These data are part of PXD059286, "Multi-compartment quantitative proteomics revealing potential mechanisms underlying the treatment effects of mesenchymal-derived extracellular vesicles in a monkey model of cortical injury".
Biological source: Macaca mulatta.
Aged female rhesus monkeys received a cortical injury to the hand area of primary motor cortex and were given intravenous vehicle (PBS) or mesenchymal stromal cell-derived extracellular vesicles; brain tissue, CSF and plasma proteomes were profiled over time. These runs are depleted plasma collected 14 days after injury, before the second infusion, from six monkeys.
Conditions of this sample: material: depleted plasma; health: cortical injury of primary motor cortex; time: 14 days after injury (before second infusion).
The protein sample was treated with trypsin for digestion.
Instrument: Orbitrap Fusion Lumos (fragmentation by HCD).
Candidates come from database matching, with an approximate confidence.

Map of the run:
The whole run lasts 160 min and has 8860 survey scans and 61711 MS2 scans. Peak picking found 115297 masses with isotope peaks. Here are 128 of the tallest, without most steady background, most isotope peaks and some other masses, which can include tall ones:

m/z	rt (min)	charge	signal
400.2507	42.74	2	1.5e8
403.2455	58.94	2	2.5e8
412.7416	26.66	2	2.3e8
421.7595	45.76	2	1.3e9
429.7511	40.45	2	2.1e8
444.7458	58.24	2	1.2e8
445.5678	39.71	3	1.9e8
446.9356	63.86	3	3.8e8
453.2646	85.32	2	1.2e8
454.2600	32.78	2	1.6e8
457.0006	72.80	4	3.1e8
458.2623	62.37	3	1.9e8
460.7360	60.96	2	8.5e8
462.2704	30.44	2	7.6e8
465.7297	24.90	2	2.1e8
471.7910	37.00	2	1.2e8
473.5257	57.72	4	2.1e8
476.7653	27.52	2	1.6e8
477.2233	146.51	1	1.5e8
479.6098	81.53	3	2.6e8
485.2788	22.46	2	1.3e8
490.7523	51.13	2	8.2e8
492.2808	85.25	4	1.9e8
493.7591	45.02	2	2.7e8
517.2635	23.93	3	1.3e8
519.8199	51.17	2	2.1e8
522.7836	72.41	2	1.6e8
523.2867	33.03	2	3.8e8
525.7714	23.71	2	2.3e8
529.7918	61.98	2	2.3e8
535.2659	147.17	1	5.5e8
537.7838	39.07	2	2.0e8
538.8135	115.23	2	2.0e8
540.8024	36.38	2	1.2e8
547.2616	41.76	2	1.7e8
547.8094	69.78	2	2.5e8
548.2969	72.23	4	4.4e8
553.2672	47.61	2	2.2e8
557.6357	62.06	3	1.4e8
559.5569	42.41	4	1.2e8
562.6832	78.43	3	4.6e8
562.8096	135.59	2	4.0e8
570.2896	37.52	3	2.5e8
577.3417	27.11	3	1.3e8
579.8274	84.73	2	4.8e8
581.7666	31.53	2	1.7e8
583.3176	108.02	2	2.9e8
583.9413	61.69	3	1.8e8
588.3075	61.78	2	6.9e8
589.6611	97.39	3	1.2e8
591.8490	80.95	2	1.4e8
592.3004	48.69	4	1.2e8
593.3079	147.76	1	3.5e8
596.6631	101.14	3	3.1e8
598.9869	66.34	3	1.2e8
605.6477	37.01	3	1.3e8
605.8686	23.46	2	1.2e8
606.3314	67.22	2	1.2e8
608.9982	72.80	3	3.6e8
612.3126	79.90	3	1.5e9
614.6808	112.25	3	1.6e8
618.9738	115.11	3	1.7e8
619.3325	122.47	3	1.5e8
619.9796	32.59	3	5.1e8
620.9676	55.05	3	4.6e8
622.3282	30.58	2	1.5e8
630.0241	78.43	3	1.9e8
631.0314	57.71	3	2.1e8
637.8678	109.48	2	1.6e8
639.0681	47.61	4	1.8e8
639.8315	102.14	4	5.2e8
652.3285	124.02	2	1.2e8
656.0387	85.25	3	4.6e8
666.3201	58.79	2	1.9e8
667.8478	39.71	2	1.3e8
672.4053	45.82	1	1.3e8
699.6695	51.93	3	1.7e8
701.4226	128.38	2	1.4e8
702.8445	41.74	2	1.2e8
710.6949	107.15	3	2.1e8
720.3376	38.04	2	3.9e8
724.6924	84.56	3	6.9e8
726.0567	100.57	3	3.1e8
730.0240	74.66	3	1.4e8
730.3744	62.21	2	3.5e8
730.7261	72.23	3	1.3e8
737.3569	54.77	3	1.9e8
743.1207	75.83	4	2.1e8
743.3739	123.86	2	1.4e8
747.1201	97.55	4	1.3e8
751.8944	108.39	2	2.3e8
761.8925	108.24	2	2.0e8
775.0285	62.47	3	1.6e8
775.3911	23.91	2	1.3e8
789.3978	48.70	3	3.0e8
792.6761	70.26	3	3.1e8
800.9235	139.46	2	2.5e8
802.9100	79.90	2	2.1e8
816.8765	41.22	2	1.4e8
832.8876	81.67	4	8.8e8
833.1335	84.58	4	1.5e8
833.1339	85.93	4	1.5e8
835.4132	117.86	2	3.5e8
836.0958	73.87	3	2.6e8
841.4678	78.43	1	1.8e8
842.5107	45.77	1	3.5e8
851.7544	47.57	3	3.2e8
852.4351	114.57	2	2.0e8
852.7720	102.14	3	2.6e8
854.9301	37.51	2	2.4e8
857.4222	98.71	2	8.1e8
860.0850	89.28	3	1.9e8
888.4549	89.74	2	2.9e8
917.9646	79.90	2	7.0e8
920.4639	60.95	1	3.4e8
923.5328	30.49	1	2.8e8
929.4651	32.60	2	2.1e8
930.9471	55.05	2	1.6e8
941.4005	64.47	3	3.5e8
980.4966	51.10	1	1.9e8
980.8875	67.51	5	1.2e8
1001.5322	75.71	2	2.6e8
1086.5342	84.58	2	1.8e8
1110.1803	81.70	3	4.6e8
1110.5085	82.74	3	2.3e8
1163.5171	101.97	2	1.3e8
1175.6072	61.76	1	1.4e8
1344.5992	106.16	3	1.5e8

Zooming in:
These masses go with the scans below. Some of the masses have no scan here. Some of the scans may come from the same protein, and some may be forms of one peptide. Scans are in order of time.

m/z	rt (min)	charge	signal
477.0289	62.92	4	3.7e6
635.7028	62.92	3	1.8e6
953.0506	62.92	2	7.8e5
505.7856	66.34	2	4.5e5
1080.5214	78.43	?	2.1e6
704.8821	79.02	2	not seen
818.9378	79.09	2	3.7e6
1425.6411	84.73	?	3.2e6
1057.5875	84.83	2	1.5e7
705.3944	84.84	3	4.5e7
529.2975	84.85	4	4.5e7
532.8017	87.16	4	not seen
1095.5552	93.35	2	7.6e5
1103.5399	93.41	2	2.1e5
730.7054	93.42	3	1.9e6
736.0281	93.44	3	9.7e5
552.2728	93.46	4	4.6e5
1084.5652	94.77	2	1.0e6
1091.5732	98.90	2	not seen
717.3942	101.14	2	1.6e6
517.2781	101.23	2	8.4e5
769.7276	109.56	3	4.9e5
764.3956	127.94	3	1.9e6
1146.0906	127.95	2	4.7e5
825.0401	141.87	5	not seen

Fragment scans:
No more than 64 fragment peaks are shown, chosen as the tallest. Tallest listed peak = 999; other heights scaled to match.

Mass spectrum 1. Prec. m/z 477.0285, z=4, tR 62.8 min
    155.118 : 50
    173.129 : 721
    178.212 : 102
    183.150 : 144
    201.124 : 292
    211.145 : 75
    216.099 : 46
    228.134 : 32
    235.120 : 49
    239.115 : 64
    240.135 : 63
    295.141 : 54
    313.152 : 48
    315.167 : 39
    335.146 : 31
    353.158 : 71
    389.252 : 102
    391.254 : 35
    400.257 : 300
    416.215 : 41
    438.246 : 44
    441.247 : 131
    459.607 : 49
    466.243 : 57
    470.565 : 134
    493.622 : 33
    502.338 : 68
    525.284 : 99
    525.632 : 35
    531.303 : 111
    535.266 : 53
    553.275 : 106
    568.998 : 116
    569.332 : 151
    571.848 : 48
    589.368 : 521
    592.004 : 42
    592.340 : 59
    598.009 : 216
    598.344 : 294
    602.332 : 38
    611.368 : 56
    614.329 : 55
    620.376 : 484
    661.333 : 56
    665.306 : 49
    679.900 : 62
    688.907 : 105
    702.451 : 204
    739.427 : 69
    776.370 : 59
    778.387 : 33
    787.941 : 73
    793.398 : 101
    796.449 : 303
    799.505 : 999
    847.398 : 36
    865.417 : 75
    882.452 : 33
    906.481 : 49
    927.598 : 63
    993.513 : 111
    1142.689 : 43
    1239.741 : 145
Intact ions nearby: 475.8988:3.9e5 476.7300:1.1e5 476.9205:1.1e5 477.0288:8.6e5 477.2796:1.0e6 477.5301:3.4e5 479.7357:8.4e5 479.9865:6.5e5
Hits:
#1 LSINTHPSQKPLSITVR(me)	0.85
#2 another sequence or form	0.15
From: Complement C3 (C3, H9EXI6)
Interpreted peaks:
    155.118 : 50 <n/a>
    173.129 : 721 <a2>
    178.212 : 102 <n/a>
    183.150 : 144 <int(PL-28)>
    201.124 : 292 <b2>
    211.145 : 75 <int(PL)>
    216.099 : 46 <int(NT)>
    228.134 : 32 <int(IN)>
    235.120 : 49 <int(HP)>
    239.115 : 64 <int(TH)>
    240.135 : 63 <n/a>
    295.141 : 54 <int(PSQ-18)>
    313.152 : 48 <int(PSQ)>
    315.167 : 39 <int(SIN)>
    335.146 : 31 <int(NTH-18)>
    353.158 : 71 <int(NTH)>
    389.252 : 102 <y3>
    391.254 : 35 <y7-18^2+>
    400.257 : 300 <y7^2+>
    416.215 : 41 <int(SINT)>
    438.246 : 44 <n/a>
    441.247 : 131 <int(PSQK)>
    459.607 : 49 <y12^3+>
    466.243 : 57 <int(INTH)>
    470.565 : 134 <n/a>
    493.622 : 33 <n/a>
    502.338 : 68 <y4>
    525.284 : 99 <n/a>
    525.632 : 35 <n/a>
    531.303 : 111 <y14^3+>
    535.266 : 53 <n/a>
    553.275 : 106 <n/a>
    568.998 : 116 <y15^3+>
    569.332 : 151 <y15^3+ M+1>
    571.848 : 48 <y10^2+>
    589.368 : 521 <y5>
    592.004 : 42 <n/a>
    592.340 : 59 <n/a>
    598.009 : 216 <y16^3+>
    598.344 : 294 <y16^3+ M+1>
    602.332 : 38 <b11^2+>
    611.368 : 56 <y11-18^2+>
    614.329 : 55 <n/a>
    620.376 : 484 <y11^2+>
    661.333 : 56 <n/a>
    665.306 : 49 <n/a>
    679.900 : 62 <y12-18^2+>
    688.907 : 105 <y12^2+>
    702.451 : 204 <y6>
    739.427 : 69 <y13^2+>
    776.370 : 59 <n/a>
    778.387 : 33 <n/a>
    787.941 : 73 <y14-17^2+>
    793.398 : 101 <n/a>
    796.449 : 303 <y14^2+>
    799.505 : 999 <y7>
    847.398 : 36 <n/a>
    865.417 : 75 <n/a>
    882.452 : 33 <n/a>
    906.481 : 49 <n/a>
    927.598 : 63 <y8>
    993.513 : 111 <n/a>
    1142.689 : 43 <y10>
    1239.741 : 145 <y11>

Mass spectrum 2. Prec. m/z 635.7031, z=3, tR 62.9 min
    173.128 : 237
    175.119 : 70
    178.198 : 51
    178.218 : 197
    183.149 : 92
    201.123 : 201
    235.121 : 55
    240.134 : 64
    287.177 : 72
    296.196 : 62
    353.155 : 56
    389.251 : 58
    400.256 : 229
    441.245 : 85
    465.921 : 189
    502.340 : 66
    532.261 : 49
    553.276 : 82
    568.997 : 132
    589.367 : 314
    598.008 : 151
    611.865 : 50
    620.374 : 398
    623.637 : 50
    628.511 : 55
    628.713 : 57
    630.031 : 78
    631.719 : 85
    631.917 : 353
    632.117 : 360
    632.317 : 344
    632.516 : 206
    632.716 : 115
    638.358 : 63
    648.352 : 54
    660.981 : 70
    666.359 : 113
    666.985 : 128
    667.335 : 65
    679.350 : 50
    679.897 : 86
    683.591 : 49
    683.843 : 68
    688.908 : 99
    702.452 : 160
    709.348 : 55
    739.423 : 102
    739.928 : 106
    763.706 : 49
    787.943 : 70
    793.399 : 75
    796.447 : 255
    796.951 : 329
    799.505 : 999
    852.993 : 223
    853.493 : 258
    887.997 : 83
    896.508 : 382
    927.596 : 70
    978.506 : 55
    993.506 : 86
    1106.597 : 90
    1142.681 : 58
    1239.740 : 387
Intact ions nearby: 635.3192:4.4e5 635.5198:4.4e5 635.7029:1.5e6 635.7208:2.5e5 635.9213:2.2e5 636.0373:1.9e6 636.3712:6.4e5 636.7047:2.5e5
Same neutral mass as scan 1, at another charge and at about the same time. Shared peaks include scan 1's y10, y11, y11^2+, y12^2+, y13^2+, y14^2+, y15^3+ and y16^3+.
Hits:
#1 LSINTHPSQKPLSITVR(me)	0.75
#2 another sequence or form	0.25
From: Complement C3 (C3, H9EXI6), if the peptide is right
Interpreted peaks:
    173.128 : 237 <a2>
    175.119 : 70 <n/a>
    178.198 : 51 <n/a>
    178.218 : 197 <n/a>
    183.149 : 92 <n/a>
    201.123 : 201 <b2>
    235.121 : 55 <int(HP)>
    240.134 : 64 <n/a>
    287.177 : 72 <n/a>
    296.196 : 62 <b3-18>
    353.155 : 56 <int(NTH)>
    389.251 : 58 <y3>
    400.256 : 229 <y7^2+>
    441.245 : 85 <int(PSQK)>
    465.921 : 189 <n/a>
    502.340 : 66 <y4>
    532.261 : 49 <n/a>
    553.276 : 82 <n/a>
    568.997 : 132 <y15^3+>
    589.367 : 314 <y5>
    598.008 : 151 <y16^3+>
    611.865 : 50 <y11-17^2+>
    620.374 : 398 <y11^2+>
    623.637 : 50 <n/a>
    628.511 : 55 <n/a>
    628.713 : 57 <n/a>
    630.031 : 78 <precursor-17^3+>
    631.719 : 85 <n/a>
    631.917 : 353 <n/a>
    632.117 : 360 <n/a>
    632.317 : 344 <n/a>
    632.516 : 206 <n/a>
    632.716 : 115 <n/a>
    638.358 : 63 <a6>
    648.352 : 54 <b6-18>
    660.981 : 70 <n/a>
    666.359 : 113 <b6>
    666.985 : 128 <n/a>
    667.335 : 65 <n/a>
    679.350 : 50 <n/a>
    679.897 : 86 <y12-18^2+>
    683.591 : 49 <n/a>
    683.843 : 68 <n/a>
    688.908 : 99 <y12^2+>
    702.452 : 160 <y6>
    709.348 : 55 <n/a>
    739.423 : 102 <y13^2+>
    739.928 : 106 <y13^2+ M+1>
    763.706 : 49 <n/a>
    787.943 : 70 <y14-17^2+>
    793.399 : 75 <n/a>
    796.447 : 255 <y14^2+>
    796.951 : 329 <y14^2+ M+1>
    799.505 : 999 <y7>
    852.993 : 223 <y15^2+>
    853.493 : 258 <y15^2+ M+1>
    887.997 : 83 <y16-17^2+>
    896.508 : 382 <y16^2+>
    927.596 : 70 <y8>
    978.506 : 55 <b9>
    993.506 : 86 <n/a>
    1106.597 : 90 <b10>
    1142.681 : 58 <y10>
    1239.740 : 387 <y11>

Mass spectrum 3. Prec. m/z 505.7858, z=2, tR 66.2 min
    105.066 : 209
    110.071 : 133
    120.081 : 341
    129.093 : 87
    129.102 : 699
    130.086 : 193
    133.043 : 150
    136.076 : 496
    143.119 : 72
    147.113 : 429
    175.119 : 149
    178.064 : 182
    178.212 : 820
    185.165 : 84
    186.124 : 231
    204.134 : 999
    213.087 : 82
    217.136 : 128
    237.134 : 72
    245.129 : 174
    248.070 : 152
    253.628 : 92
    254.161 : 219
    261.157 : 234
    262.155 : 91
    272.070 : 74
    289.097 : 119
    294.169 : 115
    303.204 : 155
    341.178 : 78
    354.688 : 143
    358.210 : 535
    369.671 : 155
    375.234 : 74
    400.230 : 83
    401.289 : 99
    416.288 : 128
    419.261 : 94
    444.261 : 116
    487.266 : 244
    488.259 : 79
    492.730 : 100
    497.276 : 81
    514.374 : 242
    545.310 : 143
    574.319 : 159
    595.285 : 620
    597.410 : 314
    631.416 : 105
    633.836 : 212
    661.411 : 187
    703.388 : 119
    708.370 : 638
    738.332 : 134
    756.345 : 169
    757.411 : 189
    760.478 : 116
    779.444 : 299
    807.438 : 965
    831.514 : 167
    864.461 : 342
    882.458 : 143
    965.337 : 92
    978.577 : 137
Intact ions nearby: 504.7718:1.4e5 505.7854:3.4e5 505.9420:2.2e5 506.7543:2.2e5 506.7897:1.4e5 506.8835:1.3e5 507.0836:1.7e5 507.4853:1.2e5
Hits:
#1 PRPEDLVGK	0.99
From: Complement C3 (C3, H9EXI6)
Interpreted peaks:
    105.066 : 209 <n/a>
    110.071 : 133 <n/a>
    120.081 : 341 <n/a>
    129.093 : 87 <n/a>
    129.102 : 699 <y1-18>
    130.086 : 193 <y1-17>
    133.043 : 150 <n/a>
    136.076 : 496 <n/a>
    143.119 : 72 <n/a>
    147.113 : 429 <y1>
    175.119 : 149 <n/a>
    178.064 : 182 <n/a>
    178.212 : 820 <n/a>
    185.165 : 84 <n/a>
    186.124 : 231 <y2-18>
    204.134 : 999 <y2>
    213.087 : 82 <n/a>
    217.136 : 128 <n/a>
    237.134 : 72 <b2-17>
    245.129 : 174 <n/a>
    248.070 : 152 <n/a>
    253.628 : 92 <n/a>
    254.161 : 219 <b2>
    261.157 : 234 <n/a>
    262.155 : 91 <n/a>
    272.070 : 74 <n/a>
    289.097 : 119 <n/a>
    294.169 : 115 <n/a>
    303.204 : 155 <y3>
    341.178 : 78 <n/a>
    354.688 : 143 <b6^2+>
    358.210 : 535 <n/a>
    369.671 : 155 <n/a>
    375.234 : 74 <n/a>
    400.230 : 83 <n/a>
    401.289 : 99 <n/a>
    416.288 : 128 <y4>
    419.261 : 94 <n/a>
    444.261 : 116 <n/a>
    487.266 : 244 <n/a>
    488.259 : 79 <n/a>
    492.730 : 100 <n/a>
    497.276 : 81 <precursor-17^2+>
    514.374 : 242 <n/a>
    545.310 : 143 <n/a>
    574.319 : 159 <n/a>
    595.285 : 620 <b5>
    597.410 : 314 <n/a>
    631.416 : 105 <n/a>
    633.836 : 212 <n/a>
    661.411 : 187 <n/a>
    703.388 : 119 <n/a>
    708.370 : 638 <b6>
    738.332 : 134 <n/a>
    756.345 : 169 <n/a>
    757.411 : 189 <y7>
    760.478 : 116 <n/a>
    779.444 : 299 <a7>
    807.438 : 965 <b7>
    831.514 : 167 <n/a>
    864.461 : 342 <b8>
    882.458 : 143 <n/a>
    965.337 : 92 <n/a>
    978.577 : 137 <n/a>

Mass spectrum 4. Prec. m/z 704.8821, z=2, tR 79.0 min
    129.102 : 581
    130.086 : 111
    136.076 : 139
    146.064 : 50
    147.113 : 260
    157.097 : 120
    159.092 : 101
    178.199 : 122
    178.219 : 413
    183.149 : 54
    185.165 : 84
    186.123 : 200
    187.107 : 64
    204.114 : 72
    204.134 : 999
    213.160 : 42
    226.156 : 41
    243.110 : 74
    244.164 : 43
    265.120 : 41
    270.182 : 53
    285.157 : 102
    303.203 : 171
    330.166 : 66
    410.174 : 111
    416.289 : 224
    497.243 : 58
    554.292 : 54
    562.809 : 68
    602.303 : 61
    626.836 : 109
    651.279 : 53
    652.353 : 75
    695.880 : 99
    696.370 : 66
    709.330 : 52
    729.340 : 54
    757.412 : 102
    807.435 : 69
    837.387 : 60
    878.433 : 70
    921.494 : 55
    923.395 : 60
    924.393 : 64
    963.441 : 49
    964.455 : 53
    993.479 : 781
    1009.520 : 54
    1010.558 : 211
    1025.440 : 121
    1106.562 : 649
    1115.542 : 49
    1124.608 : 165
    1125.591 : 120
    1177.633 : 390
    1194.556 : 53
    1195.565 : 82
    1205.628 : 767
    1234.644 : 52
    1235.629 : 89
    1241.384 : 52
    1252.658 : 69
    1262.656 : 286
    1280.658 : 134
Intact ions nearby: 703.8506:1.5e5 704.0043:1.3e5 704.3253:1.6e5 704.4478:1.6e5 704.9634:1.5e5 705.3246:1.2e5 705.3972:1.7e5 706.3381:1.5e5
Against scan 3, the neutral mass is about 398.19 Da heavier. Shared peaks include that scan's y1, y2, y3, y4 and y7. Moved by the same mass: scan 3's b2 to 652.353 (b6 here), b5 to 993.479 (b9 here), b6 to 1106.562 (b10 here), b7 to 1205.628 (b11 here), b8 to 1262.656 (b12 here).
Hits:
#1 GVQNPRPEDLVGK	0.99
From: Complement C3 (C3, H9EXI6)
Interpreted peaks:
    129.102 : 581 <a2>
    130.086 : 111 <y1-17>
    136.076 : 139 <n/a>
    146.064 : 50 <n/a>
    147.113 : 260 <y1>
    157.097 : 120 <b2>
    159.092 : 101 <n/a>
    178.199 : 122 <n/a>
    178.219 : 413 <n/a>
    183.149 : 54 <n/a>
    185.165 : 84 <int(LV-28)>
    186.123 : 200 <y2-18>
    187.107 : 64 <y2-17>
    204.114 : 72 <n/a>
    204.134 : 999 <y2>
    213.160 : 42 <int(LV)>
    226.156 : 41 <n/a>
    243.110 : 74 <int(QN)>
    244.164 : 43 <n/a>
    265.120 : 41 <n/a>
    270.182 : 53 <int(LVG)>
    285.157 : 102 <b3>
    303.203 : 171 <y3>
    330.166 : 66 <n/a>
    410.174 : 111 <n/a>
    416.289 : 224 <y4>
    497.243 : 58 <b9^2+>
    554.292 : 54 <y10-17^2+>
    562.809 : 68 <y10^2+>
    602.303 : 61 <n/a>
    626.836 : 109 <y11^2+>
    651.279 : 53 <n/a>
    652.353 : 75 <b6>
    695.880 : 99 <precursor-18^2+>
    696.370 : 66 <precursor-17^2+>
    709.330 : 52 <n/a>
    729.340 : 54 <n/a>
    757.412 : 102 <y7>
    807.435 : 69 <n/a>
    837.387 : 60 <n/a>
    878.433 : 70 <n/a>
    921.494 : 55 <n/a>
    923.395 : 60 <n/a>
    924.393 : 64 <n/a>
    963.441 : 49 <n/a>
    964.455 : 53 <n/a>
    993.479 : 781 <b9>
    1009.520 : 54 <n/a>
    1010.558 : 211 <y9>
    1025.440 : 121 <n/a>
    1106.562 : 649 <b10>
    1115.542 : 49 <n/a>
    1124.608 : 165 <y10>
    1125.591 : 120 <n/a>
    1177.633 : 390 <a11>
    1194.556 : 53 <n/a>
    1195.565 : 82 <n/a>
    1205.628 : 767 <b11>
    1234.644 : 52 <y11-18>
    1235.629 : 89 <y11-17>
    1241.384 : 52 <n/a>
    1252.658 : 69 <y11>
    1262.656 : 286 <b12>
    1280.658 : 134 <n/a>

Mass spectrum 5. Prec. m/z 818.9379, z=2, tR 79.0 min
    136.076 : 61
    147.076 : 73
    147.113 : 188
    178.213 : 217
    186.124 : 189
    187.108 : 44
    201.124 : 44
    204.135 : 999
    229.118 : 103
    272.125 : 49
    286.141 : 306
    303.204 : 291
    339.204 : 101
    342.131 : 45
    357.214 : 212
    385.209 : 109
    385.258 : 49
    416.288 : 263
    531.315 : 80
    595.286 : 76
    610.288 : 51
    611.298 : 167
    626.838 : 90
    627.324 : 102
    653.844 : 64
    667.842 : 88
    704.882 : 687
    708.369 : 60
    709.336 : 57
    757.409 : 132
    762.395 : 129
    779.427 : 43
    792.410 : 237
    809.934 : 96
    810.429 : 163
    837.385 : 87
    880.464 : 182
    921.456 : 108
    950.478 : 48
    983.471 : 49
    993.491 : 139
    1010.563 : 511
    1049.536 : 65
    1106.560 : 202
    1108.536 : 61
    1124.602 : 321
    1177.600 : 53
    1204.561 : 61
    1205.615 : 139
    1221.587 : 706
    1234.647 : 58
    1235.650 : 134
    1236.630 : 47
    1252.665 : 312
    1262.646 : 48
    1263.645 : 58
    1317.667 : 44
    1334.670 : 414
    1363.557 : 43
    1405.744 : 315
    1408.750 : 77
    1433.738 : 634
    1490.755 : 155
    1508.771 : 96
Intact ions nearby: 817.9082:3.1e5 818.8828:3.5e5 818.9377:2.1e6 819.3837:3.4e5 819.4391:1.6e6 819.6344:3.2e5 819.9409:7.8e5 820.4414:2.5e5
Against scan 4, the neutral mass is about 228.11 Da heavier. Shared peaks include that scan's y2, y3, y4, y7, y9, y10, y11 and y11^2+. Shifted by that mass, divided by the ion's charge: that scan's b2 to 385.209 (b4 here), b6 to 880.464 (b8 here), b9 to 1221.587 (b11 here), b9^2+ to 611.298 (b11^2+ here), b10 to 1334.670 (b12 here).
Hits:
#1 LDGVQNPRPEDLVGK	0.99
From: Complement C3 (C3, H9EXI6)
Interpreted peaks:
    136.076 : 61 <n/a>
    147.076 : 73 <n/a>
    147.113 : 188 <y1>
    178.213 : 217 <n/a>
    186.124 : 189 <y2-18>
    187.108 : 44 <y2-17>
    201.124 : 44 <a2>
    204.135 : 999 <y2>
    229.118 : 103 <b2>
    272.125 : 49 <int(DGV)>
    286.141 : 306 <b3>
    303.204 : 291 <y3>
    339.204 : 101 <n/a>
    342.131 : 45 <int(PED)>
    357.214 : 212 <a4>
    385.209 : 109 <b4>
    385.258 : 49 <n/a>
    416.288 : 263 <y4>
    531.315 : 80 <y5>
    595.286 : 76 <int(PRPED)>
    610.288 : 51 <b6-17>
    611.298 : 167 <b11^2+>
    626.838 : 90 <y11^2+>
    627.324 : 102 <n/a>
    653.844 : 64 <n/a>
    667.842 : 88 <b12^2+>
    704.882 : 687 <y13^2+>
    708.369 : 60 <b13-18^2+>
    709.336 : 57 <n/a>
    757.409 : 132 <y7>
    762.395 : 129 <y14^2+>
    779.427 : 43 <n/a>
    792.410 : 237 <n/a>
    809.934 : 96 <precursor-18^2+>
    810.429 : 163 <precursor-17^2+>
    837.385 : 87 <n/a>
    880.464 : 182 <b8>
    921.456 : 108 <n/a>
    950.478 : 48 <n/a>
    983.471 : 49 <n/a>
    993.491 : 139 <n/a>
    1010.563 : 511 <y9>
    1049.536 : 65 <n/a>
    1106.560 : 202 <b10>
    1108.536 : 61 <n/a>
    1124.602 : 321 <y10>
    1177.600 : 53 <n/a>
    1204.561 : 61 <b11-17>
    1205.615 : 139 <n/a>
    1221.587 : 706 <b11>
    1234.647 : 58 <y11-18>
    1235.650 : 134 <y11-17>
    1236.630 : 47 <n/a>
    1252.665 : 312 <y11>
    1262.646 : 48 <n/a>
    1263.645 : 58 <n/a>
    1317.667 : 44 <n/a>
    1334.670 : 414 <b12>
    1363.557 : 43 <n/a>
    1405.744 : 315 <a13>
    1408.750 : 77 <y13>
    1433.738 : 634 <b13>
    1490.755 : 155 <b14>
    1508.771 : 96 <n/a>

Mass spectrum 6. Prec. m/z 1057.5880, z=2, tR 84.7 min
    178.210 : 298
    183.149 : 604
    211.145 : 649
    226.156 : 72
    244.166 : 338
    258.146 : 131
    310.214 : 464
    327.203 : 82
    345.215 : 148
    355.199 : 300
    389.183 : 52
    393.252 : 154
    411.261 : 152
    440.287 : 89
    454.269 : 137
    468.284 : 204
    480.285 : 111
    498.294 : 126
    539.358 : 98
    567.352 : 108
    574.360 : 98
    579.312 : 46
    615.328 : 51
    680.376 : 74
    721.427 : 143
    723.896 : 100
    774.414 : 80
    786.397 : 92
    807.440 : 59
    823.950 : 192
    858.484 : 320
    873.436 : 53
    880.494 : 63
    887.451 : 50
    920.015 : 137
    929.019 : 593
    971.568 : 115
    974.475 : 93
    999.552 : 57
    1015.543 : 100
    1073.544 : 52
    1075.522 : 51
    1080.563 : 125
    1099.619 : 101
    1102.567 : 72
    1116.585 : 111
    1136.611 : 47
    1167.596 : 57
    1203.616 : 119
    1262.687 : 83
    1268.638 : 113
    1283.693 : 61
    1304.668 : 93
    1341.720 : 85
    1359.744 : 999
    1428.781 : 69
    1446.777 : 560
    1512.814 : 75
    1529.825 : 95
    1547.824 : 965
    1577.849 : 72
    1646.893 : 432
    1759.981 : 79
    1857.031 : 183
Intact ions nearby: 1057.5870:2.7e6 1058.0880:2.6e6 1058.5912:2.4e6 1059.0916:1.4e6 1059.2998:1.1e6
Hits:
#1 SGIPIVTSPYQIHFTKTPK	0.99
From: Complement C3 (C3, H9EXI6)
Interpreted peaks:
    178.210 : 298 <n/a>
    183.149 : 604 <int(IP-28)>
    211.145 : 649 <int(IP)>
    226.156 : 72 <y2-18>
    244.166 : 338 <y2>
    258.146 : 131 <b3>
    310.214 : 464 <int(PIV)>
    327.203 : 82 <y3-18>
    345.215 : 148 <y3>
    355.199 : 300 <b4>
    389.183 : 52 <int(PYQ)>
    393.252 : 154 <n/a>
    411.261 : 152 <int(PIVT)>
    440.287 : 89 <a5>
    454.269 : 137 <n/a>
    468.284 : 204 <b5>
    480.285 : 111 <n/a>
    498.294 : 126 <int(PIVTS)>
    539.358 : 98 <a6>
    567.352 : 108 <b6>
    574.360 : 98 <y5>
    579.312 : 46 <n/a>
    615.328 : 51 <n/a>
    680.376 : 74 <y11^2+>
    721.427 : 143 <y6>
    723.896 : 100 <y12^2+>
    774.414 : 80 <y13^2+>
    786.397 : 92 <int(PYQIHF)>
    807.440 : 59 <n/a>
    823.950 : 192 <y14^2+>
    858.484 : 320 <y7>
    873.436 : 53 <n/a>
    880.494 : 63 <y15^2+>
    887.451 : 50 <n/a>
    920.015 : 137 <y16-18^2+>
    929.019 : 593 <y16^2+>
    971.568 : 115 <y8>
    974.475 : 93 <n/a>
    999.552 : 57 <n/a>
    1015.543 : 100 <b10>
    1073.544 : 52 <n/a>
    1075.522 : 51 <n/a>
    1080.563 : 125 <n/a>
    1099.619 : 101 <y9>
    1102.567 : 72 <n/a>
    1116.585 : 111 <n/a>
    1136.611 : 47 <n/a>
    1167.596 : 57 <n/a>
    1203.616 : 119 <n/a>
    1262.687 : 83 <y10>
    1268.638 : 113 <n/a>
    1283.693 : 61 <n/a>
    1304.668 : 93 <n/a>
    1341.720 : 85 <y11-18>
    1359.744 : 999 <y11>
    1428.781 : 69 <y12-18>
    1446.777 : 560 <y12>
    1512.814 : 75 <n/a>
    1529.825 : 95 <y13-18>
    1547.824 : 965 <y13>
    1577.849 : 72 <n/a>
    1646.893 : 432 <y14>
    1759.981 : 79 <y15>
    1857.031 : 183 <y16>

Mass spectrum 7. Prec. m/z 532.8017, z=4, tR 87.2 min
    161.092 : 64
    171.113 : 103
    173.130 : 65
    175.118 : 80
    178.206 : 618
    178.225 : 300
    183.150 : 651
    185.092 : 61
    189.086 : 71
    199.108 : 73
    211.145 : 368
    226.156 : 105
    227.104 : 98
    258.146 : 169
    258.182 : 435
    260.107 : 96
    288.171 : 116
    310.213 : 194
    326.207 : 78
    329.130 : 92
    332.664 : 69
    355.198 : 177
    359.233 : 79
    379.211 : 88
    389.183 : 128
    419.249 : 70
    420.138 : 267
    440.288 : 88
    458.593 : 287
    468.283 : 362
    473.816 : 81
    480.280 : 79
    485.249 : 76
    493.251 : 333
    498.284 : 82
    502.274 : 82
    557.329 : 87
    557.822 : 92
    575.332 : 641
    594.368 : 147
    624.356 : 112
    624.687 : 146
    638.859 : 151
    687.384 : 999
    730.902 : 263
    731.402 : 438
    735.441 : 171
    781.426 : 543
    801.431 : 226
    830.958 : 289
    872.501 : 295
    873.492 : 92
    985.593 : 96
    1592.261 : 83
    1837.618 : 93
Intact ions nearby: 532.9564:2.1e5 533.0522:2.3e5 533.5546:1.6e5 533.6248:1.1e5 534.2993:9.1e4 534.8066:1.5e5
Hits: unidentified

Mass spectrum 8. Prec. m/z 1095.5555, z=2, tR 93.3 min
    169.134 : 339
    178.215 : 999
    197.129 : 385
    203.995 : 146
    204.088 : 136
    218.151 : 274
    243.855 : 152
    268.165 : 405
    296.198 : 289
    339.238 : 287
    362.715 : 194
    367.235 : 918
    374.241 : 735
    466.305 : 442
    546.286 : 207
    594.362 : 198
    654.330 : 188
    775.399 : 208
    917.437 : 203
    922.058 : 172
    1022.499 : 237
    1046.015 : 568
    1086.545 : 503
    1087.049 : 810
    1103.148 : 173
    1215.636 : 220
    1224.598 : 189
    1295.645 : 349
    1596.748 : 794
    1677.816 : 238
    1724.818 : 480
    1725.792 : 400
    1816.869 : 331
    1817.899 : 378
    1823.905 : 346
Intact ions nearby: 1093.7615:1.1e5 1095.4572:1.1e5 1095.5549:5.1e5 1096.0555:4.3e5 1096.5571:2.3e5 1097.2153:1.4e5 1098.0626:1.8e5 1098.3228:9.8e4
Hits:
#1 VPVAVQGEDAVQSLTQGDGVAK with a sodium ion in place of a proton (+21.982 Da) (unlocalised)	0.90
From: Complement C3 (C3, H9EXI6)
Interpreted peaks:
    169.134 : 339 <a2>
    178.215 : 999 <n/a>
    197.129 : 385 <b2>
    203.995 : 146 <n/a>
    204.088 : 136 <n/a>
    218.151 : 274 <y2>
    243.855 : 152 <n/a>
    268.165 : 405 <int(PVA)>
    296.198 : 289 <b3>
    339.238 : 287 <a4>
    362.715 : 194 <n/a>
    367.235 : 918 <b4>
    374.241 : 735 <y4>
    466.305 : 442 <b5>
    546.286 : 207 <y6>
    594.362 : 198 <b6>
    654.330 : 188 <n/a>
    775.399 : 208 <y8>
    917.437 : 203 <b9>
    922.058 : 172 <n/a>
    1022.499 : 237 <n/a>
    1046.015 : 568 <y21^2+>
    1086.545 : 503 <precursor-18^2+>
    1087.049 : 810 <precursor-17^2+>
    1103.148 : 173 <n/a>
    1215.636 : 220 <n/a>
    1224.598 : 189 <n/a>
    1295.645 : 349 <n/a>
    1596.748 : 794 <y16>
    1677.816 : 238 <n/a>
    1724.818 : 480 <y17>
    1725.792 : 400 <n/a>
    1816.869 : 331 <b18>
    1817.899 : 378 <n/a>
    1823.905 : 346 <n/a>

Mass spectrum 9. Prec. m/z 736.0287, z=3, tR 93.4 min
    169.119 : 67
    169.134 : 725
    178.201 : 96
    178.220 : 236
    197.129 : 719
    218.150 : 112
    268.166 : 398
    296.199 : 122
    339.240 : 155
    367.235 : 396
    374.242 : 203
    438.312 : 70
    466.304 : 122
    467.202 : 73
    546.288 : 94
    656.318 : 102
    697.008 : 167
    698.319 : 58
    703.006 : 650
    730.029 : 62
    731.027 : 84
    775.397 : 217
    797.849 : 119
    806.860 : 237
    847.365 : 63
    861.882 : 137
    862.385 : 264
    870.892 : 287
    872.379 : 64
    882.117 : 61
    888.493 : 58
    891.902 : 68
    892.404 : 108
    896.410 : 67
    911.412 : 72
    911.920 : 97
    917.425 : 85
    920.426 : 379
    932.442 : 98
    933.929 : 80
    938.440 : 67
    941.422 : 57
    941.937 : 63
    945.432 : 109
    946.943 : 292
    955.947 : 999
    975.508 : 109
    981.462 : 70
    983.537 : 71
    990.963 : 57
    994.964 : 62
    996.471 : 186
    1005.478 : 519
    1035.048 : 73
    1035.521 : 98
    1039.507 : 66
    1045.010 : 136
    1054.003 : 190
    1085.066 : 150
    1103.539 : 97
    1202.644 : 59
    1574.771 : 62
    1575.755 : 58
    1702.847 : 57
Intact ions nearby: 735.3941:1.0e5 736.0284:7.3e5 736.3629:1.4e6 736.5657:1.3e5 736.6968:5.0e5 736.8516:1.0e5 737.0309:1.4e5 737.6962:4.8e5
Relative to scan 8, the neutral mass is about 15.97 Da heavier. Shared peaks include that scan's b2, b3, b4, b5, y2, y4, y6 and y8. Moved by the same mass, divided by the ion's charge: that scan's y21^2+ to 1054.003.
Hits:
#1 VPVAVQGEDAVQSLTQGDGVAK, carrying a calcium ion in place of two protons (+37.947 Da) at an undetermined site	0.90
From: Complement C3 (C3, H9EXI6)
Interpreted peaks:
    169.119 : 67 <n/a>
    169.134 : 725 <a2>
    178.201 : 96 <n/a>
    178.220 : 236 <n/a>
    197.129 : 719 <b2>
    218.150 : 112 <y2>
    268.166 : 398 <int(PVA)>
    296.199 : 122 <b3>
    339.240 : 155 <a4>
    367.235 : 396 <b4>
    374.242 : 203 <y4>
    438.312 : 70 <a5>
    466.304 : 122 <b5>
    467.202 : 73 <n/a>
    546.288 : 94 <y6>
    656.318 : 102 <n/a>
    697.008 : 167 <n/a>
    698.319 : 58 <n/a>
    703.006 : 650 <y21^3+>
    730.029 : 62 <precursor-18^3+>
    731.027 : 84 <n/a>
    775.397 : 217 <y8>
    797.849 : 119 <y16-18^2+>
    806.860 : 237 <y16^2+>
    847.365 : 63 <n/a>
    861.882 : 137 <y17-18^2+>
    862.385 : 264 <y17-17^2+>
    870.892 : 287 <y17^2+>
    872.379 : 64 <n/a>
    882.117 : 61 <n/a>
    888.493 : 58 <y9>
    891.902 : 68 <n/a>
    892.404 : 108 <n/a>
    896.410 : 67 <n/a>
    911.412 : 72 <y18-18^2+>
    911.920 : 97 <y18-17^2+>
    917.425 : 85 <n/a>
    920.426 : 379 <y18^2+>
    932.442 : 98 <n/a>
    933.929 : 80 <n/a>
    938.440 : 67 <n/a>
    941.422 : 57 <n/a>
    941.937 : 63 <n/a>
    945.432 : 109 <n/a>
    946.943 : 292 <y19-18^2+>
    955.947 : 999 <y19^2+>
    975.508 : 109 <y10>
    981.462 : 70 <n/a>
    983.537 : 71 <n/a>
    990.963 : 57 <n/a>
    994.964 : 62 <n/a>
    996.471 : 186 <y20-18^2+>
    1005.478 : 519 <y20^2+>
    1035.048 : 73 <n/a>
    1035.521 : 98 <n/a>
    1039.507 : 66 <n/a>
    1045.010 : 136 <y21-18^2+>
    1054.003 : 190 <y21^2+>
    1085.066 : 150 <n/a>
    1103.539 : 97 <precursor^2+>
    1202.644 : 59 <y12>
    1574.771 : 62 <n/a>
    1575.755 : 58 <n/a>
    1702.847 : 57 <n/a>

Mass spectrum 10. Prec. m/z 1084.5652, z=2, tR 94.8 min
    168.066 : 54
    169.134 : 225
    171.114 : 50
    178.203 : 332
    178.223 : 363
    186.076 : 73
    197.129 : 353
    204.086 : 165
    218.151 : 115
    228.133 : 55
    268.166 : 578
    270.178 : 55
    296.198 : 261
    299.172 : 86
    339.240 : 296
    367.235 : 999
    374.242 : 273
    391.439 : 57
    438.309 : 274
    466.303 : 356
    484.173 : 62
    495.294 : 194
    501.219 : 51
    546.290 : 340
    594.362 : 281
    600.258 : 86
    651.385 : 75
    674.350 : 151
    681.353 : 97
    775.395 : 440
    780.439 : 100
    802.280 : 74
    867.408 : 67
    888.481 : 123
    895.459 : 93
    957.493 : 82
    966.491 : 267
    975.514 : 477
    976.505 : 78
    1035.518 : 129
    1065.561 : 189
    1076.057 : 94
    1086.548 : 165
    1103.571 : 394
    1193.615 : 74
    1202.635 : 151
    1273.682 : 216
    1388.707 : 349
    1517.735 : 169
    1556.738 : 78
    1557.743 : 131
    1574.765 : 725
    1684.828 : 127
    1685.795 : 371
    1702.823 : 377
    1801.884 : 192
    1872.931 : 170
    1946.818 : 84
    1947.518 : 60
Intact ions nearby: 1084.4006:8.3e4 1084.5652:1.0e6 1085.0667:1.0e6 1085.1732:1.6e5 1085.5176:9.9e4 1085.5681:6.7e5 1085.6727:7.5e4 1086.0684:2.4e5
Against scan 8, the neutral mass is about 21.98 Da lighter. The peaks in common include scan 8's b3, b4, b5, b6, y2, y4, y6 and y8. Shifted by that mass: that scan's b9 to 895.459, y16 to 1574.765, y17 to 1702.823.
Hits:
#1 VPVAVQGEDAVQSLTQGDGVAK	0.99
From: Complement C3 (C3, H9EXI6)
Interpreted peaks:
    168.066 : 54 <n/a>
    169.134 : 225 <a2>
    171.114 : 50 <int(VA)>
    178.203 : 332 <n/a>
    178.223 : 363 <n/a>
    186.076 : 73 <n/a>
    197.129 : 353 <b2>
    204.086 : 165 <n/a>
    218.151 : 115 <y2>
    228.133 : 55 <int(VQ)>
    268.166 : 578 <int(PVA)>
    270.178 : 55 <n/a>
    296.198 : 261 <b3>
    299.172 : 86 <int(AVQ)>
    339.240 : 296 <a4>
    367.235 : 999 <b4>
    374.242 : 273 <y4>
    391.439 : 57 <n/a>
    438.309 : 274 <a5>
    466.303 : 356 <b5>
    484.173 : 62 <n/a>
    495.294 : 194 <int(PVAVQ)>
    501.219 : 51 <n/a>
    546.290 : 340 <y6>
    594.362 : 281 <b6>
    600.258 : 86 <n/a>
    651.385 : 75 <b7>
    674.350 : 151 <y7>
    681.353 : 97 <n/a>
    775.395 : 440 <y8>
    780.439 : 100 <n/a>
    802.280 : 74 <n/a>
    867.408 : 67 <n/a>
    888.481 : 123 <y9>
    895.459 : 93 <b9>
    957.493 : 82 <y10-18>
    966.491 : 267 <b10>
    975.514 : 477 <y10>
    976.505 : 78 <n/a>
    1035.518 : 129 <n/a>
    1065.561 : 189 <b11>
    1076.057 : 94 <precursor-17^2+>
    1086.548 : 165 <y11-17>
    1103.571 : 394 <y11>
    1193.615 : 74 <b12>
    1202.635 : 151 <y12>
    1273.682 : 216 <y13>
    1388.707 : 349 <y14>
    1517.735 : 169 <y15>
    1556.738 : 78 <n/a>
    1557.743 : 131 <y16-17>
    1574.765 : 725 <y16>
    1684.828 : 127 <y17-18>
    1685.795 : 371 <y17-17>
    1702.823 : 377 <y17>
    1801.884 : 192 <y18>
    1872.931 : 170 <y19>
    1946.818 : 84 <n/a>
    1947.518 : 60 <n/a>

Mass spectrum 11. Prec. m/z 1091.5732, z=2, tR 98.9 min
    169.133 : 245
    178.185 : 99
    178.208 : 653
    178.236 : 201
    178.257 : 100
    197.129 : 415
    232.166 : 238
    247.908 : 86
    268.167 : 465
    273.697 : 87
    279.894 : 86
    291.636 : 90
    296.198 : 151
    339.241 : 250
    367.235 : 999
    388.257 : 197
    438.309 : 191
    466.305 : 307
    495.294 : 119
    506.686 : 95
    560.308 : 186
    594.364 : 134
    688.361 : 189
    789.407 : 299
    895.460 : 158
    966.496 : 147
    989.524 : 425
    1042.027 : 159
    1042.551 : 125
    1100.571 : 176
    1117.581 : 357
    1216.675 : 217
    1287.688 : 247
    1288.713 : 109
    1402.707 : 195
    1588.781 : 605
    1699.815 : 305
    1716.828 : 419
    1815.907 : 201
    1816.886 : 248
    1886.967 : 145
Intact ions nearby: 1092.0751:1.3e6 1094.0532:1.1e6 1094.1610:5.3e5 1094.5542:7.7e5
Hits: none found

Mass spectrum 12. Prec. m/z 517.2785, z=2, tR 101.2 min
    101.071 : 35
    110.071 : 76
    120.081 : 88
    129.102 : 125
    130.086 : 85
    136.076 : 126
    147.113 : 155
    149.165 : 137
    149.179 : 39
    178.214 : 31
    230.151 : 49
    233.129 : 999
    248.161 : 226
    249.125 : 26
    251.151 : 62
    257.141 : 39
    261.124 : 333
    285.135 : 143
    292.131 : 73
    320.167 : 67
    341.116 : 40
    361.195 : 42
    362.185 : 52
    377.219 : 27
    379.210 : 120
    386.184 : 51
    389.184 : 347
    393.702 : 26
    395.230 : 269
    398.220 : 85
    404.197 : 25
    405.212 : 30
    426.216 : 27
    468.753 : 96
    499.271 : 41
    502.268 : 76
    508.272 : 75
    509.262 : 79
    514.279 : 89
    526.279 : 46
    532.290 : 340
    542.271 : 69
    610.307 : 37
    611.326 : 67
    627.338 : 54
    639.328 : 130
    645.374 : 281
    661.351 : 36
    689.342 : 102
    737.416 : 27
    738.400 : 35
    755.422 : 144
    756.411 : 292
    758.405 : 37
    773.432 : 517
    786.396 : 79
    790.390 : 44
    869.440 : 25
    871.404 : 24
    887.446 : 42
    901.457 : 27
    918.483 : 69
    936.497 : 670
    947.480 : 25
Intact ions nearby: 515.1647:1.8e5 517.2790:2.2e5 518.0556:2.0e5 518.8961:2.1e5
Hits:
#1 PYQIHFTK	0.99
From: Complement C3 (C3, H9EXI6)
Interpreted peaks:
    101.071 : 35 <Imm-Q>
    110.071 : 76 <Imm-H>
    120.081 : 88 <Imm-F>
    129.102 : 125 <y1-18>
    130.086 : 85 <y1-17>
    136.076 : 126 <Imm-Y>
    147.113 : 155 <y1>
    149.165 : 137 <n/a>
    149.179 : 39 <n/a>
    178.214 : 31 <n/a>
    230.151 : 49 <y2-18>
    233.129 : 999 <a2>
    248.161 : 226 <y2>
    249.125 : 26 <int(FT)>
    251.151 : 62 <int(IH)>
    257.141 : 39 <int(HF-28)>
    261.124 : 333 <b2>
    285.135 : 143 <int(HF)>
    292.131 : 73 <int(YQ)>
    320.167 : 67 <b5^2+>
    341.116 : 40 <n/a>
    361.195 : 42 <n/a>
    362.185 : 52 <n/a>
    377.219 : 27 <y3-18>
    379.210 : 120 <int(QIH)>
    386.184 : 51 <int(HFT)>
    389.184 : 347 <b3>
    393.702 : 26 <b6^2+>
    395.230 : 269 <y3>
    398.220 : 85 <int(IHF)>
    404.197 : 25 <n/a>
    405.212 : 30 <int(YQI)>
    426.216 : 27 <n/a>
    468.753 : 96 <y7^2+>
    499.271 : 41 <int(IHFT)>
    502.268 : 76 <b4>
    508.272 : 75 <precursor-18^2+>
    509.262 : 79 <n/a>
    514.279 : 89 <y4-18>
    526.279 : 46 <int(QIHF)>
    532.290 : 340 <y4>
    542.271 : 69 <int(YQIH)>
    610.307 : 37 <n/a>
    611.326 : 67 <n/a>
    627.338 : 54 <n/a>
    639.328 : 130 <b5>
    645.374 : 281 <y5>
    661.351 : 36 <n/a>
    689.342 : 102 <n/a>
    737.416 : 27 <n/a>
    738.400 : 35 <n/a>
    755.422 : 144 <y6-18>
    756.411 : 292 <y6-17>
    758.405 : 37 <a6>
    773.432 : 517 <y6>
    786.396 : 79 <b6>
    790.390 : 44 <n/a>
    869.440 : 25 <b7-18>
    871.404 : 24 <n/a>
    887.446 : 42 <b7>
    901.457 : 27 <n/a>
    918.483 : 69 <y7-18>
    936.497 : 670 <y7>
    947.480 : 25 <n/a>

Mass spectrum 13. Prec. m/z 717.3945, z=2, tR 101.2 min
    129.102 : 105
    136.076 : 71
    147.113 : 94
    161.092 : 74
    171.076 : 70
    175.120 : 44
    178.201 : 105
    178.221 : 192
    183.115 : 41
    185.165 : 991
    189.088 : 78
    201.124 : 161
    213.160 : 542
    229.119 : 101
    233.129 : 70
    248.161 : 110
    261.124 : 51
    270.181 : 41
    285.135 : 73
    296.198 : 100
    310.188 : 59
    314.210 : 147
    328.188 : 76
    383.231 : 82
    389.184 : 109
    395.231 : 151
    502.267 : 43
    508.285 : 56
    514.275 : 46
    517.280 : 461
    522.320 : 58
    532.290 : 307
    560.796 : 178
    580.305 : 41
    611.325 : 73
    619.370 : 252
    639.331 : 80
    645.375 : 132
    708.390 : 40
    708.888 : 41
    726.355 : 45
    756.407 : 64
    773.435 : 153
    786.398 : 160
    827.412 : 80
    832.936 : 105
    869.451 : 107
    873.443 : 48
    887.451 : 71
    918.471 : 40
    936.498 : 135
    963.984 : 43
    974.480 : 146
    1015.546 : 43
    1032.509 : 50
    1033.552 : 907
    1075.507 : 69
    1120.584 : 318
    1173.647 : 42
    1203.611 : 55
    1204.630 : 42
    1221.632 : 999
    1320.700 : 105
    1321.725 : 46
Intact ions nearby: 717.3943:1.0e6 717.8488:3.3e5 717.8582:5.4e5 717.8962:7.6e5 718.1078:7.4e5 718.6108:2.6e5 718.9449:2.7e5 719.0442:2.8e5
Compared with scan 12, the neutral mass is about 400.23 Da heavier. The peaks in common include that scan's y1, y2, y3, y4, y5, y6 and y7.
Hits:
#1 IVTSPYQIHFTK	0.99
From: Complement C3 (C3, H9EXI6)
Interpreted peaks:
    129.102 : 105 <y1-18>
    136.076 : 71 <Imm-Y>
    147.113 : 94 <y1>
    161.092 : 74 <int(TS-28)>
    171.076 : 70 <int(TS-18)>
    175.120 : 44 <n/a>
    178.201 : 105 <n/a>
    178.221 : 192 <n/a>
    183.115 : 41 <int(VT-18)>
    185.165 : 991 <a2>
    189.088 : 78 <int(TS)>
    201.124 : 161 <int(VT)>
    213.160 : 542 <b2>
    229.119 : 101 <n/a>
    233.129 : 70 <int(PY-28)>
    248.161 : 110 <y2>
    261.124 : 51 <int(PY)>
    270.181 : 41 <n/a>
    285.135 : 73 <int(HF)>
    296.198 : 100 <b3-18>
    310.188 : 59 <n/a>
    314.210 : 147 <b3>
    328.188 : 76 <n/a>
    383.231 : 82 <b4-18>
    389.184 : 109 <int(PYQ)>
    395.231 : 151 <y3>
    502.267 : 43 <int(PYQI)>
    508.285 : 56 <n/a>
    514.275 : 46 <y4-18>
    517.280 : 461 <y8^2+>
    522.320 : 58 <n/a>
    532.290 : 307 <y4>
    560.796 : 178 <y9^2+>
    580.305 : 41 <n/a>
    611.325 : 73 <y10^2+>
    619.370 : 252 <n/a>
    639.331 : 80 <int(PYQIH)>
    645.375 : 132 <y5>
    708.390 : 40 <precursor-18^2+>
    708.888 : 41 <precursor-17^2+>
    726.355 : 45 <n/a>
    756.407 : 64 <y6-17>
    773.435 : 153 <y6>
    786.398 : 160 <int(PYQIHF)>
    827.412 : 80 <n/a>
    832.936 : 105 <n/a>
    869.451 : 107 <n/a>
    873.443 : 48 <n/a>
    887.451 : 71 <n/a>
    918.471 : 40 <n/a>
    936.498 : 135 <y7>
    963.984 : 43 <n/a>
    974.480 : 146 <n/a>
    1015.546 : 43 <y8-18>
    1032.509 : 50 <n/a>
    1033.552 : 907 <y8>
    1075.507 : 69 <n/a>
    1120.584 : 318 <y9>
    1173.647 : 42 <n/a>
    1203.611 : 55 <y10-18>
    1204.630 : 42 <n/a>
    1221.632 : 999 <y10>
    1320.700 : 105 <y11>
    1321.725 : 46 <n/a>

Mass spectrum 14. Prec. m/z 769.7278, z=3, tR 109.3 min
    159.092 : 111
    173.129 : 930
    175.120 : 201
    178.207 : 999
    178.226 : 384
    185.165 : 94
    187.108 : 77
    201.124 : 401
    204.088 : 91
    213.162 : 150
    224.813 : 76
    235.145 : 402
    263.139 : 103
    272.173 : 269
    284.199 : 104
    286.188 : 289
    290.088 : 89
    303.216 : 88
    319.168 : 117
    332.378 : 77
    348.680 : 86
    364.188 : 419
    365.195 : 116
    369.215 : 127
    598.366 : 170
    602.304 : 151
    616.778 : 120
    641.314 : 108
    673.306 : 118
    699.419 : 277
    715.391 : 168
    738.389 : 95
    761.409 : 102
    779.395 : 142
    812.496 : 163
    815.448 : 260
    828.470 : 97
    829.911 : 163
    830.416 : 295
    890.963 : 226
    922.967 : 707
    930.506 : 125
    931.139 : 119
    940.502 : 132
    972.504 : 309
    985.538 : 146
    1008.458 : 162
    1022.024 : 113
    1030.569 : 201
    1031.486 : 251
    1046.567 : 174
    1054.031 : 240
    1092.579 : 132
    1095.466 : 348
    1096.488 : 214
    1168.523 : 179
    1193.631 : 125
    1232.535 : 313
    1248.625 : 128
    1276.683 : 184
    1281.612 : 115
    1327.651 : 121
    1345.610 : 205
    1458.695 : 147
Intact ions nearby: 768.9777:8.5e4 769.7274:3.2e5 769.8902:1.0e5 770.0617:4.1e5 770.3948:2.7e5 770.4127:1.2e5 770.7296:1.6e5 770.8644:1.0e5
Hits:
#1 SLYVSVTVILHSGSDM(ox)VQAER	0.99
From: Complement C3 (C3, H9EXI6)
Interpreted peaks:
    159.092 : 111 <n/a>
    173.129 : 930 <a2>
    175.120 : 201 <y1>
    178.207 : 999 <n/a>
    178.226 : 384 <n/a>
    185.165 : 94 <n/a>
    187.108 : 77 <n/a>
    201.124 : 401 <b2>
    204.088 : 91 <n/a>
    213.162 : 150 <n/a>
    224.813 : 76 <n/a>
    235.145 : 402 <n/a>
    263.139 : 103 <n/a>
    272.173 : 269 <n/a>
    284.199 : 104 <n/a>
    286.188 : 289 <n/a>
    290.088 : 89 <n/a>
    303.216 : 88 <n/a>
    319.168 : 117 <n/a>
    332.378 : 77 <n/a>
    348.680 : 86 <n/a>
    364.188 : 419 <b3>
    365.195 : 116 <n/a>
    369.215 : 127 <n/a>
    598.366 : 170 <n/a>
    602.304 : 151 <n/a>
    616.778 : 120 <y11^2+>
    641.314 : 108 <y12-64^2+>
    673.306 : 118 <y12^2+>
    699.419 : 277 <n/a>
    715.391 : 168 <n/a>
    738.389 : 95 <n/a>
    761.409 : 102 <n/a>
    779.395 : 142 <y14^2+>
    812.496 : 163 <n/a>
    815.448 : 260 <n/a>
    828.470 : 97 <n/a>
    829.911 : 163 <y15^2+>
    830.416 : 295 <y15^2+ M+1>
    890.963 : 226 <y17-64^2+>
    922.967 : 707 <y17^2+>
    930.506 : 125 <n/a>
    931.139 : 119 <n/a>
    940.502 : 132 <y18-64^2+>
    972.504 : 309 <y18^2+>
    985.538 : 146 <n/a>
    1008.458 : 162 <y9>
    1022.024 : 113 <n/a>
    1030.569 : 201 <n/a>
    1031.486 : 251 <n/a>
    1046.567 : 174 <n/a>
    1054.031 : 240 <y19^2+>
    1092.579 : 132 <n/a>
    1095.466 : 348 <y10>
    1096.488 : 214 <n/a>
    1168.523 : 179 <n/a>
    1193.631 : 125 <n/a>
    1232.535 : 313 <y11>
    1248.625 : 128 <n/a>
    1276.683 : 184 <n/a>
    1281.612 : 115 <n/a>
    1327.651 : 121 <n/a>
    1345.610 : 205 <y12>
    1458.695 : 147 <y13>

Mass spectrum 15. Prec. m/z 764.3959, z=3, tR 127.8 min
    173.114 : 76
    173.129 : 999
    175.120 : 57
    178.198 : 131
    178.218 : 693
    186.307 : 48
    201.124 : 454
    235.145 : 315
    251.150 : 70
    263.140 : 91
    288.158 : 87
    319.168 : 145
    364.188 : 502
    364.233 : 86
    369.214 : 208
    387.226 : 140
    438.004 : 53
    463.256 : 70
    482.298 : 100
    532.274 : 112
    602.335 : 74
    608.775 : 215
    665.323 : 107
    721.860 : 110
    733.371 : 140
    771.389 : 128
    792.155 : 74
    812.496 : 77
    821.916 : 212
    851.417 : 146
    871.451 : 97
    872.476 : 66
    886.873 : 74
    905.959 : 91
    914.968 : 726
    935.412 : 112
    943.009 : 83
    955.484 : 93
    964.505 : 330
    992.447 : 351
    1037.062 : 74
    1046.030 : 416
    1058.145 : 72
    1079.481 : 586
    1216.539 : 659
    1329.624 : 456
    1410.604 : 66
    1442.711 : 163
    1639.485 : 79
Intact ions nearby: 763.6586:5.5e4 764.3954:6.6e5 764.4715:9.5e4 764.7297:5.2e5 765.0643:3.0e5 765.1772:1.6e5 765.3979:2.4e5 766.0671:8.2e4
Compared with scan 14, this peptide measures about 16.00 Da lighter. Shared peaks include that scan's b2, b3 and y1. Moved by the same mass, divided by the ion's charge: that scan's y9 to 992.447, y10 to 1079.481, y11 to 1216.539, y11^2+ to 608.775, y12 to 1329.624.
Hits:
#1 SLYVSVTVILHSGSDMVQAER	0.99
From: Complement C3 (C3, H9EXI6)
Interpreted peaks:
    173.114 : 76 <n/a>
    173.129 : 999 <a2>
    175.120 : 57 <y1>
    178.198 : 131 <n/a>
    178.218 : 693 <n/a>
    186.307 : 48 <n/a>
    201.124 : 454 <b2>
    235.145 : 315 <int(YV-28)>
    251.150 : 70 <int(LH)>
    263.140 : 91 <int(YV)>
    288.158 : 87 <int(SVT)>
    319.168 : 145 <n/a>
    364.188 : 502 <b3>
    364.233 : 86 <int(ILH)>
    369.214 : 208 <n/a>
    387.226 : 140 <int(VSVT)>
    438.004 : 53 <n/a>
    463.256 : 70 <b4>
    482.298 : 100 <n/a>
    532.274 : 112 <b5-18>
    602.335 : 74 <n/a>
    608.775 : 215 <y11^2+>
    665.323 : 107 <y12^2+>
    721.860 : 110 <y13^2+>
    733.371 : 140 <y6>
    771.389 : 128 <y14^2+>
    792.155 : 74 <n/a>
    812.496 : 77 <n/a>
    821.916 : 212 <y15^2+>
    851.417 : 146 <n/a>
    871.451 : 97 <y16^2+>
    872.476 : 66 <n/a>
    886.873 : 74 <n/a>
    905.959 : 91 <y17-18^2+>
    914.968 : 726 <y17^2+>
    935.412 : 112 <n/a>
    943.009 : 83 <n/a>
    955.484 : 93 <n/a>
    964.505 : 330 <y18^2+>
    992.447 : 351 <y9>
    1037.062 : 74 <n/a>
    1046.030 : 416 <y19^2+>
    1058.145 : 72 <n/a>
    1079.481 : 586 <y10>
    1216.539 : 659 <y11>
    1329.624 : 456 <y12>
    1410.604 : 66 <n/a>
    1442.711 : 163 <y13>
    1639.485 : 79 <n/a>

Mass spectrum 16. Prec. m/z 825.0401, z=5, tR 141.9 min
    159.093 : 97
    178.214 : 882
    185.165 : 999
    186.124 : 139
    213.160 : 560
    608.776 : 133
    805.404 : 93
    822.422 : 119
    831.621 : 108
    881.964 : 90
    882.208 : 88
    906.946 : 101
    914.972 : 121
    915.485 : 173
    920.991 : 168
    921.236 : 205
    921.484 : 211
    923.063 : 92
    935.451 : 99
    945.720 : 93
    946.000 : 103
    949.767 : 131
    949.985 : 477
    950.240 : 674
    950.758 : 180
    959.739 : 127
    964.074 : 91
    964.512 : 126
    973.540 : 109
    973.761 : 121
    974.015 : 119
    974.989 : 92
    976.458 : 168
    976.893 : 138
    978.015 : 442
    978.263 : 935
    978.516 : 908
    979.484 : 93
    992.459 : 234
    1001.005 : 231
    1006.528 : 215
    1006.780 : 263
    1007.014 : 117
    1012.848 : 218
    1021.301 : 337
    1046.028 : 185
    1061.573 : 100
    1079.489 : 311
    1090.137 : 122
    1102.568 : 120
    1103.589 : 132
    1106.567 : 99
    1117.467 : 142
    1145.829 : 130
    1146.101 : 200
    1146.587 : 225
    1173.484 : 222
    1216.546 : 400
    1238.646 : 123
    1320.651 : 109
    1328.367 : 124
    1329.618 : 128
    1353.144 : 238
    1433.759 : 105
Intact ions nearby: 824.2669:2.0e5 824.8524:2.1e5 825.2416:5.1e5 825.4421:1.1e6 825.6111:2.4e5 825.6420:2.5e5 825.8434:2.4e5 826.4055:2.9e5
Relative to scan 15, the neutral mass is about 1830.00 Da heavier. Shared peaks include that scan's y9, y10, y11, y11^2+, y12, y17^2+, y18^2+ and y19^2+.
Hits:
#1 VLLDGVQNPRPEDLVGKSLYVSVTVILHSGSDMVQAER	0.90
From: Complement C3 (C3, H9EXI6)
Interpreted peaks:
    159.093 : 97 <n/a>
    178.214 : 882 <n/a>
    185.165 : 999 <a2>
    186.124 : 139 <n/a>
    213.160 : 560 <b2>
    608.776 : 133 <y11^2+>
    805.404 : 93 <n/a>
    822.422 : 119 <b8-17>
    831.621 : 108 <n/a>
    881.964 : 90 <n/a>
    882.208 : 88 <n/a>
    906.946 : 101 <n/a>
    914.972 : 121 <y17^2+>
    915.485 : 173 <n/a>
    920.991 : 168 <n/a>
    921.236 : 205 <n/a>
    921.484 : 211 <n/a>
    923.063 : 92 <n/a>
    935.451 : 99 <n/a>
    945.720 : 93 <n/a>
    946.000 : 103 <n/a>
    949.767 : 131 <n/a>
    949.985 : 477 <n/a>
    950.240 : 674 <n/a>
    950.758 : 180 <n/a>
    959.739 : 127 <n/a>
    964.074 : 91 <n/a>
    964.512 : 126 <y18^2+>
    973.540 : 109 <n/a>
    973.761 : 121 <n/a>
    974.015 : 119 <n/a>
    974.989 : 92 <n/a>
    976.458 : 168 <n/a>
    976.893 : 138 <n/a>
    978.015 : 442 <n/a>
    978.263 : 935 <n/a>
    978.516 : 908 <n/a>
    979.484 : 93 <n/a>
    992.459 : 234 <y9>
    1001.005 : 231 <n/a>
    1006.528 : 215 <n/a>
    1006.780 : 263 <n/a>
    1007.014 : 117 <n/a>
    1012.848 : 218 <n/a>
    1021.301 : 337 <n/a>
    1046.028 : 185 <y19^2+>
    1061.573 : 100 <n/a>
    1079.489 : 311 <y10>
    1090.137 : 122 <n/a>
    1102.568 : 120 <y20^2+>
    1103.589 : 132 <n/a>
    1106.567 : 99 <n/a>
    1117.467 : 142 <n/a>
    1145.829 : 130 <n/a>
    1146.101 : 200 <y21^2+>
    1146.587 : 225 <n/a>
    1173.484 : 222 <n/a>
    1216.546 : 400 <y11>
    1238.646 : 123 <y23^2+>
    1320.651 : 109 <n/a>
    1328.367 : 124 <n/a>
    1329.618 : 128 <y12>
    1353.144 : 238 <n/a>
    1433.759 : 105 <b13>

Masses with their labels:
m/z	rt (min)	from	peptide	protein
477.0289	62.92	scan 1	LSINTHPSQKPLSITVR(me)	Complement C3 (H9EXI6)
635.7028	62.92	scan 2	LSINTHPSQKPLSITVR(me) (uncertain)	Complement C3 (H9EXI6), if the peptide is right
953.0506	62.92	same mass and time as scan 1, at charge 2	LSINTHPSQKPLSITVR(me)	Complement C3 (H9EXI6)
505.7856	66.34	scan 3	PRPEDLVGK	Complement C3 (H9EXI6)
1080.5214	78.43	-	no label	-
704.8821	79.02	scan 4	GVQNPRPEDLVGK	Complement C3 (H9EXI6)
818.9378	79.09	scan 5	LDGVQNPRPEDLVGK	Complement C3 (H9EXI6)
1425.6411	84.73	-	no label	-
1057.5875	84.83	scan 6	SGIPIVTSPYQIHFTKTPK	Complement C3 (H9EXI6)
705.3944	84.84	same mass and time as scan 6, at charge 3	SGIPIVTSPYQIHFTKTPK	Complement C3 (H9EXI6)
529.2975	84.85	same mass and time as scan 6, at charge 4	SGIPIVTSPYQIHFTKTPK	Complement C3 (H9EXI6)
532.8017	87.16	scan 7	no label	-
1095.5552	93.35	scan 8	VPVAVQGEDAVQSLTQGDGVAK with a sodium ion in place of a proton (+21.982 Da) (unlocalised)	Complement C3 (H9EXI6)
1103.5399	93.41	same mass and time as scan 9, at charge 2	VPVAVQGEDAVQSLTQGDGVAK, carrying a calcium ion in place of two protons (+37.947 Da) at an undetermined site	Complement C3 (H9EXI6)
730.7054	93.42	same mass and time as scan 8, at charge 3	VPVAVQGEDAVQSLTQGDGVAK with a sodium ion in place of a proton (+21.982 Da); the site is not settled	Complement C3 (H9EXI6)
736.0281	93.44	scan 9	VPVAVQGEDAVQSLTQGDGVAK with a calcium ion in place of two protons (+37.947 Da) (unlocalised)	Complement C3 (H9EXI6)
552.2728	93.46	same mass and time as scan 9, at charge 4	VPVAVQGEDAVQSLTQGDGVAK with a calcium ion in place of two protons (+37.947 Da) (unlocalised)	Complement C3 (H9EXI6)
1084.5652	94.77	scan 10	VPVAVQGEDAVQSLTQGDGVAK	Complement C3 (H9EXI6)
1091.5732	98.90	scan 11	no label	-
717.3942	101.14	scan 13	IVTSPYQIHFTK	Complement C3 (H9EXI6)
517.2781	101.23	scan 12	PYQIHFTK	Complement C3 (H9EXI6)
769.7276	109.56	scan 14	SLYVSVTVILHSGSDM(ox)VQAER	Complement C3 (H9EXI6)
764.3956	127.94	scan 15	SLYVSVTVILHSGSDMVQAER	Complement C3 (H9EXI6)
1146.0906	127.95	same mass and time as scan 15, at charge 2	SLYVSVTVILHSGSDMVQAER	Complement C3 (H9EXI6)
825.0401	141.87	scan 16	VLLDGVQNPRPEDLVGKSLYVSVTVILHSGSDMVQAER	Complement C3 (H9EXI6)

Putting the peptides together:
- Scans 1, 3, 4, 5, 6, 8, 9, 10, 12, 13, 14, 15 and 16: 10 peptides of Complement C3 (C3, H9EXI6). These scans cover residues 306-362 and 387-425 of its 1663 residues. Scan 2 may belong here too.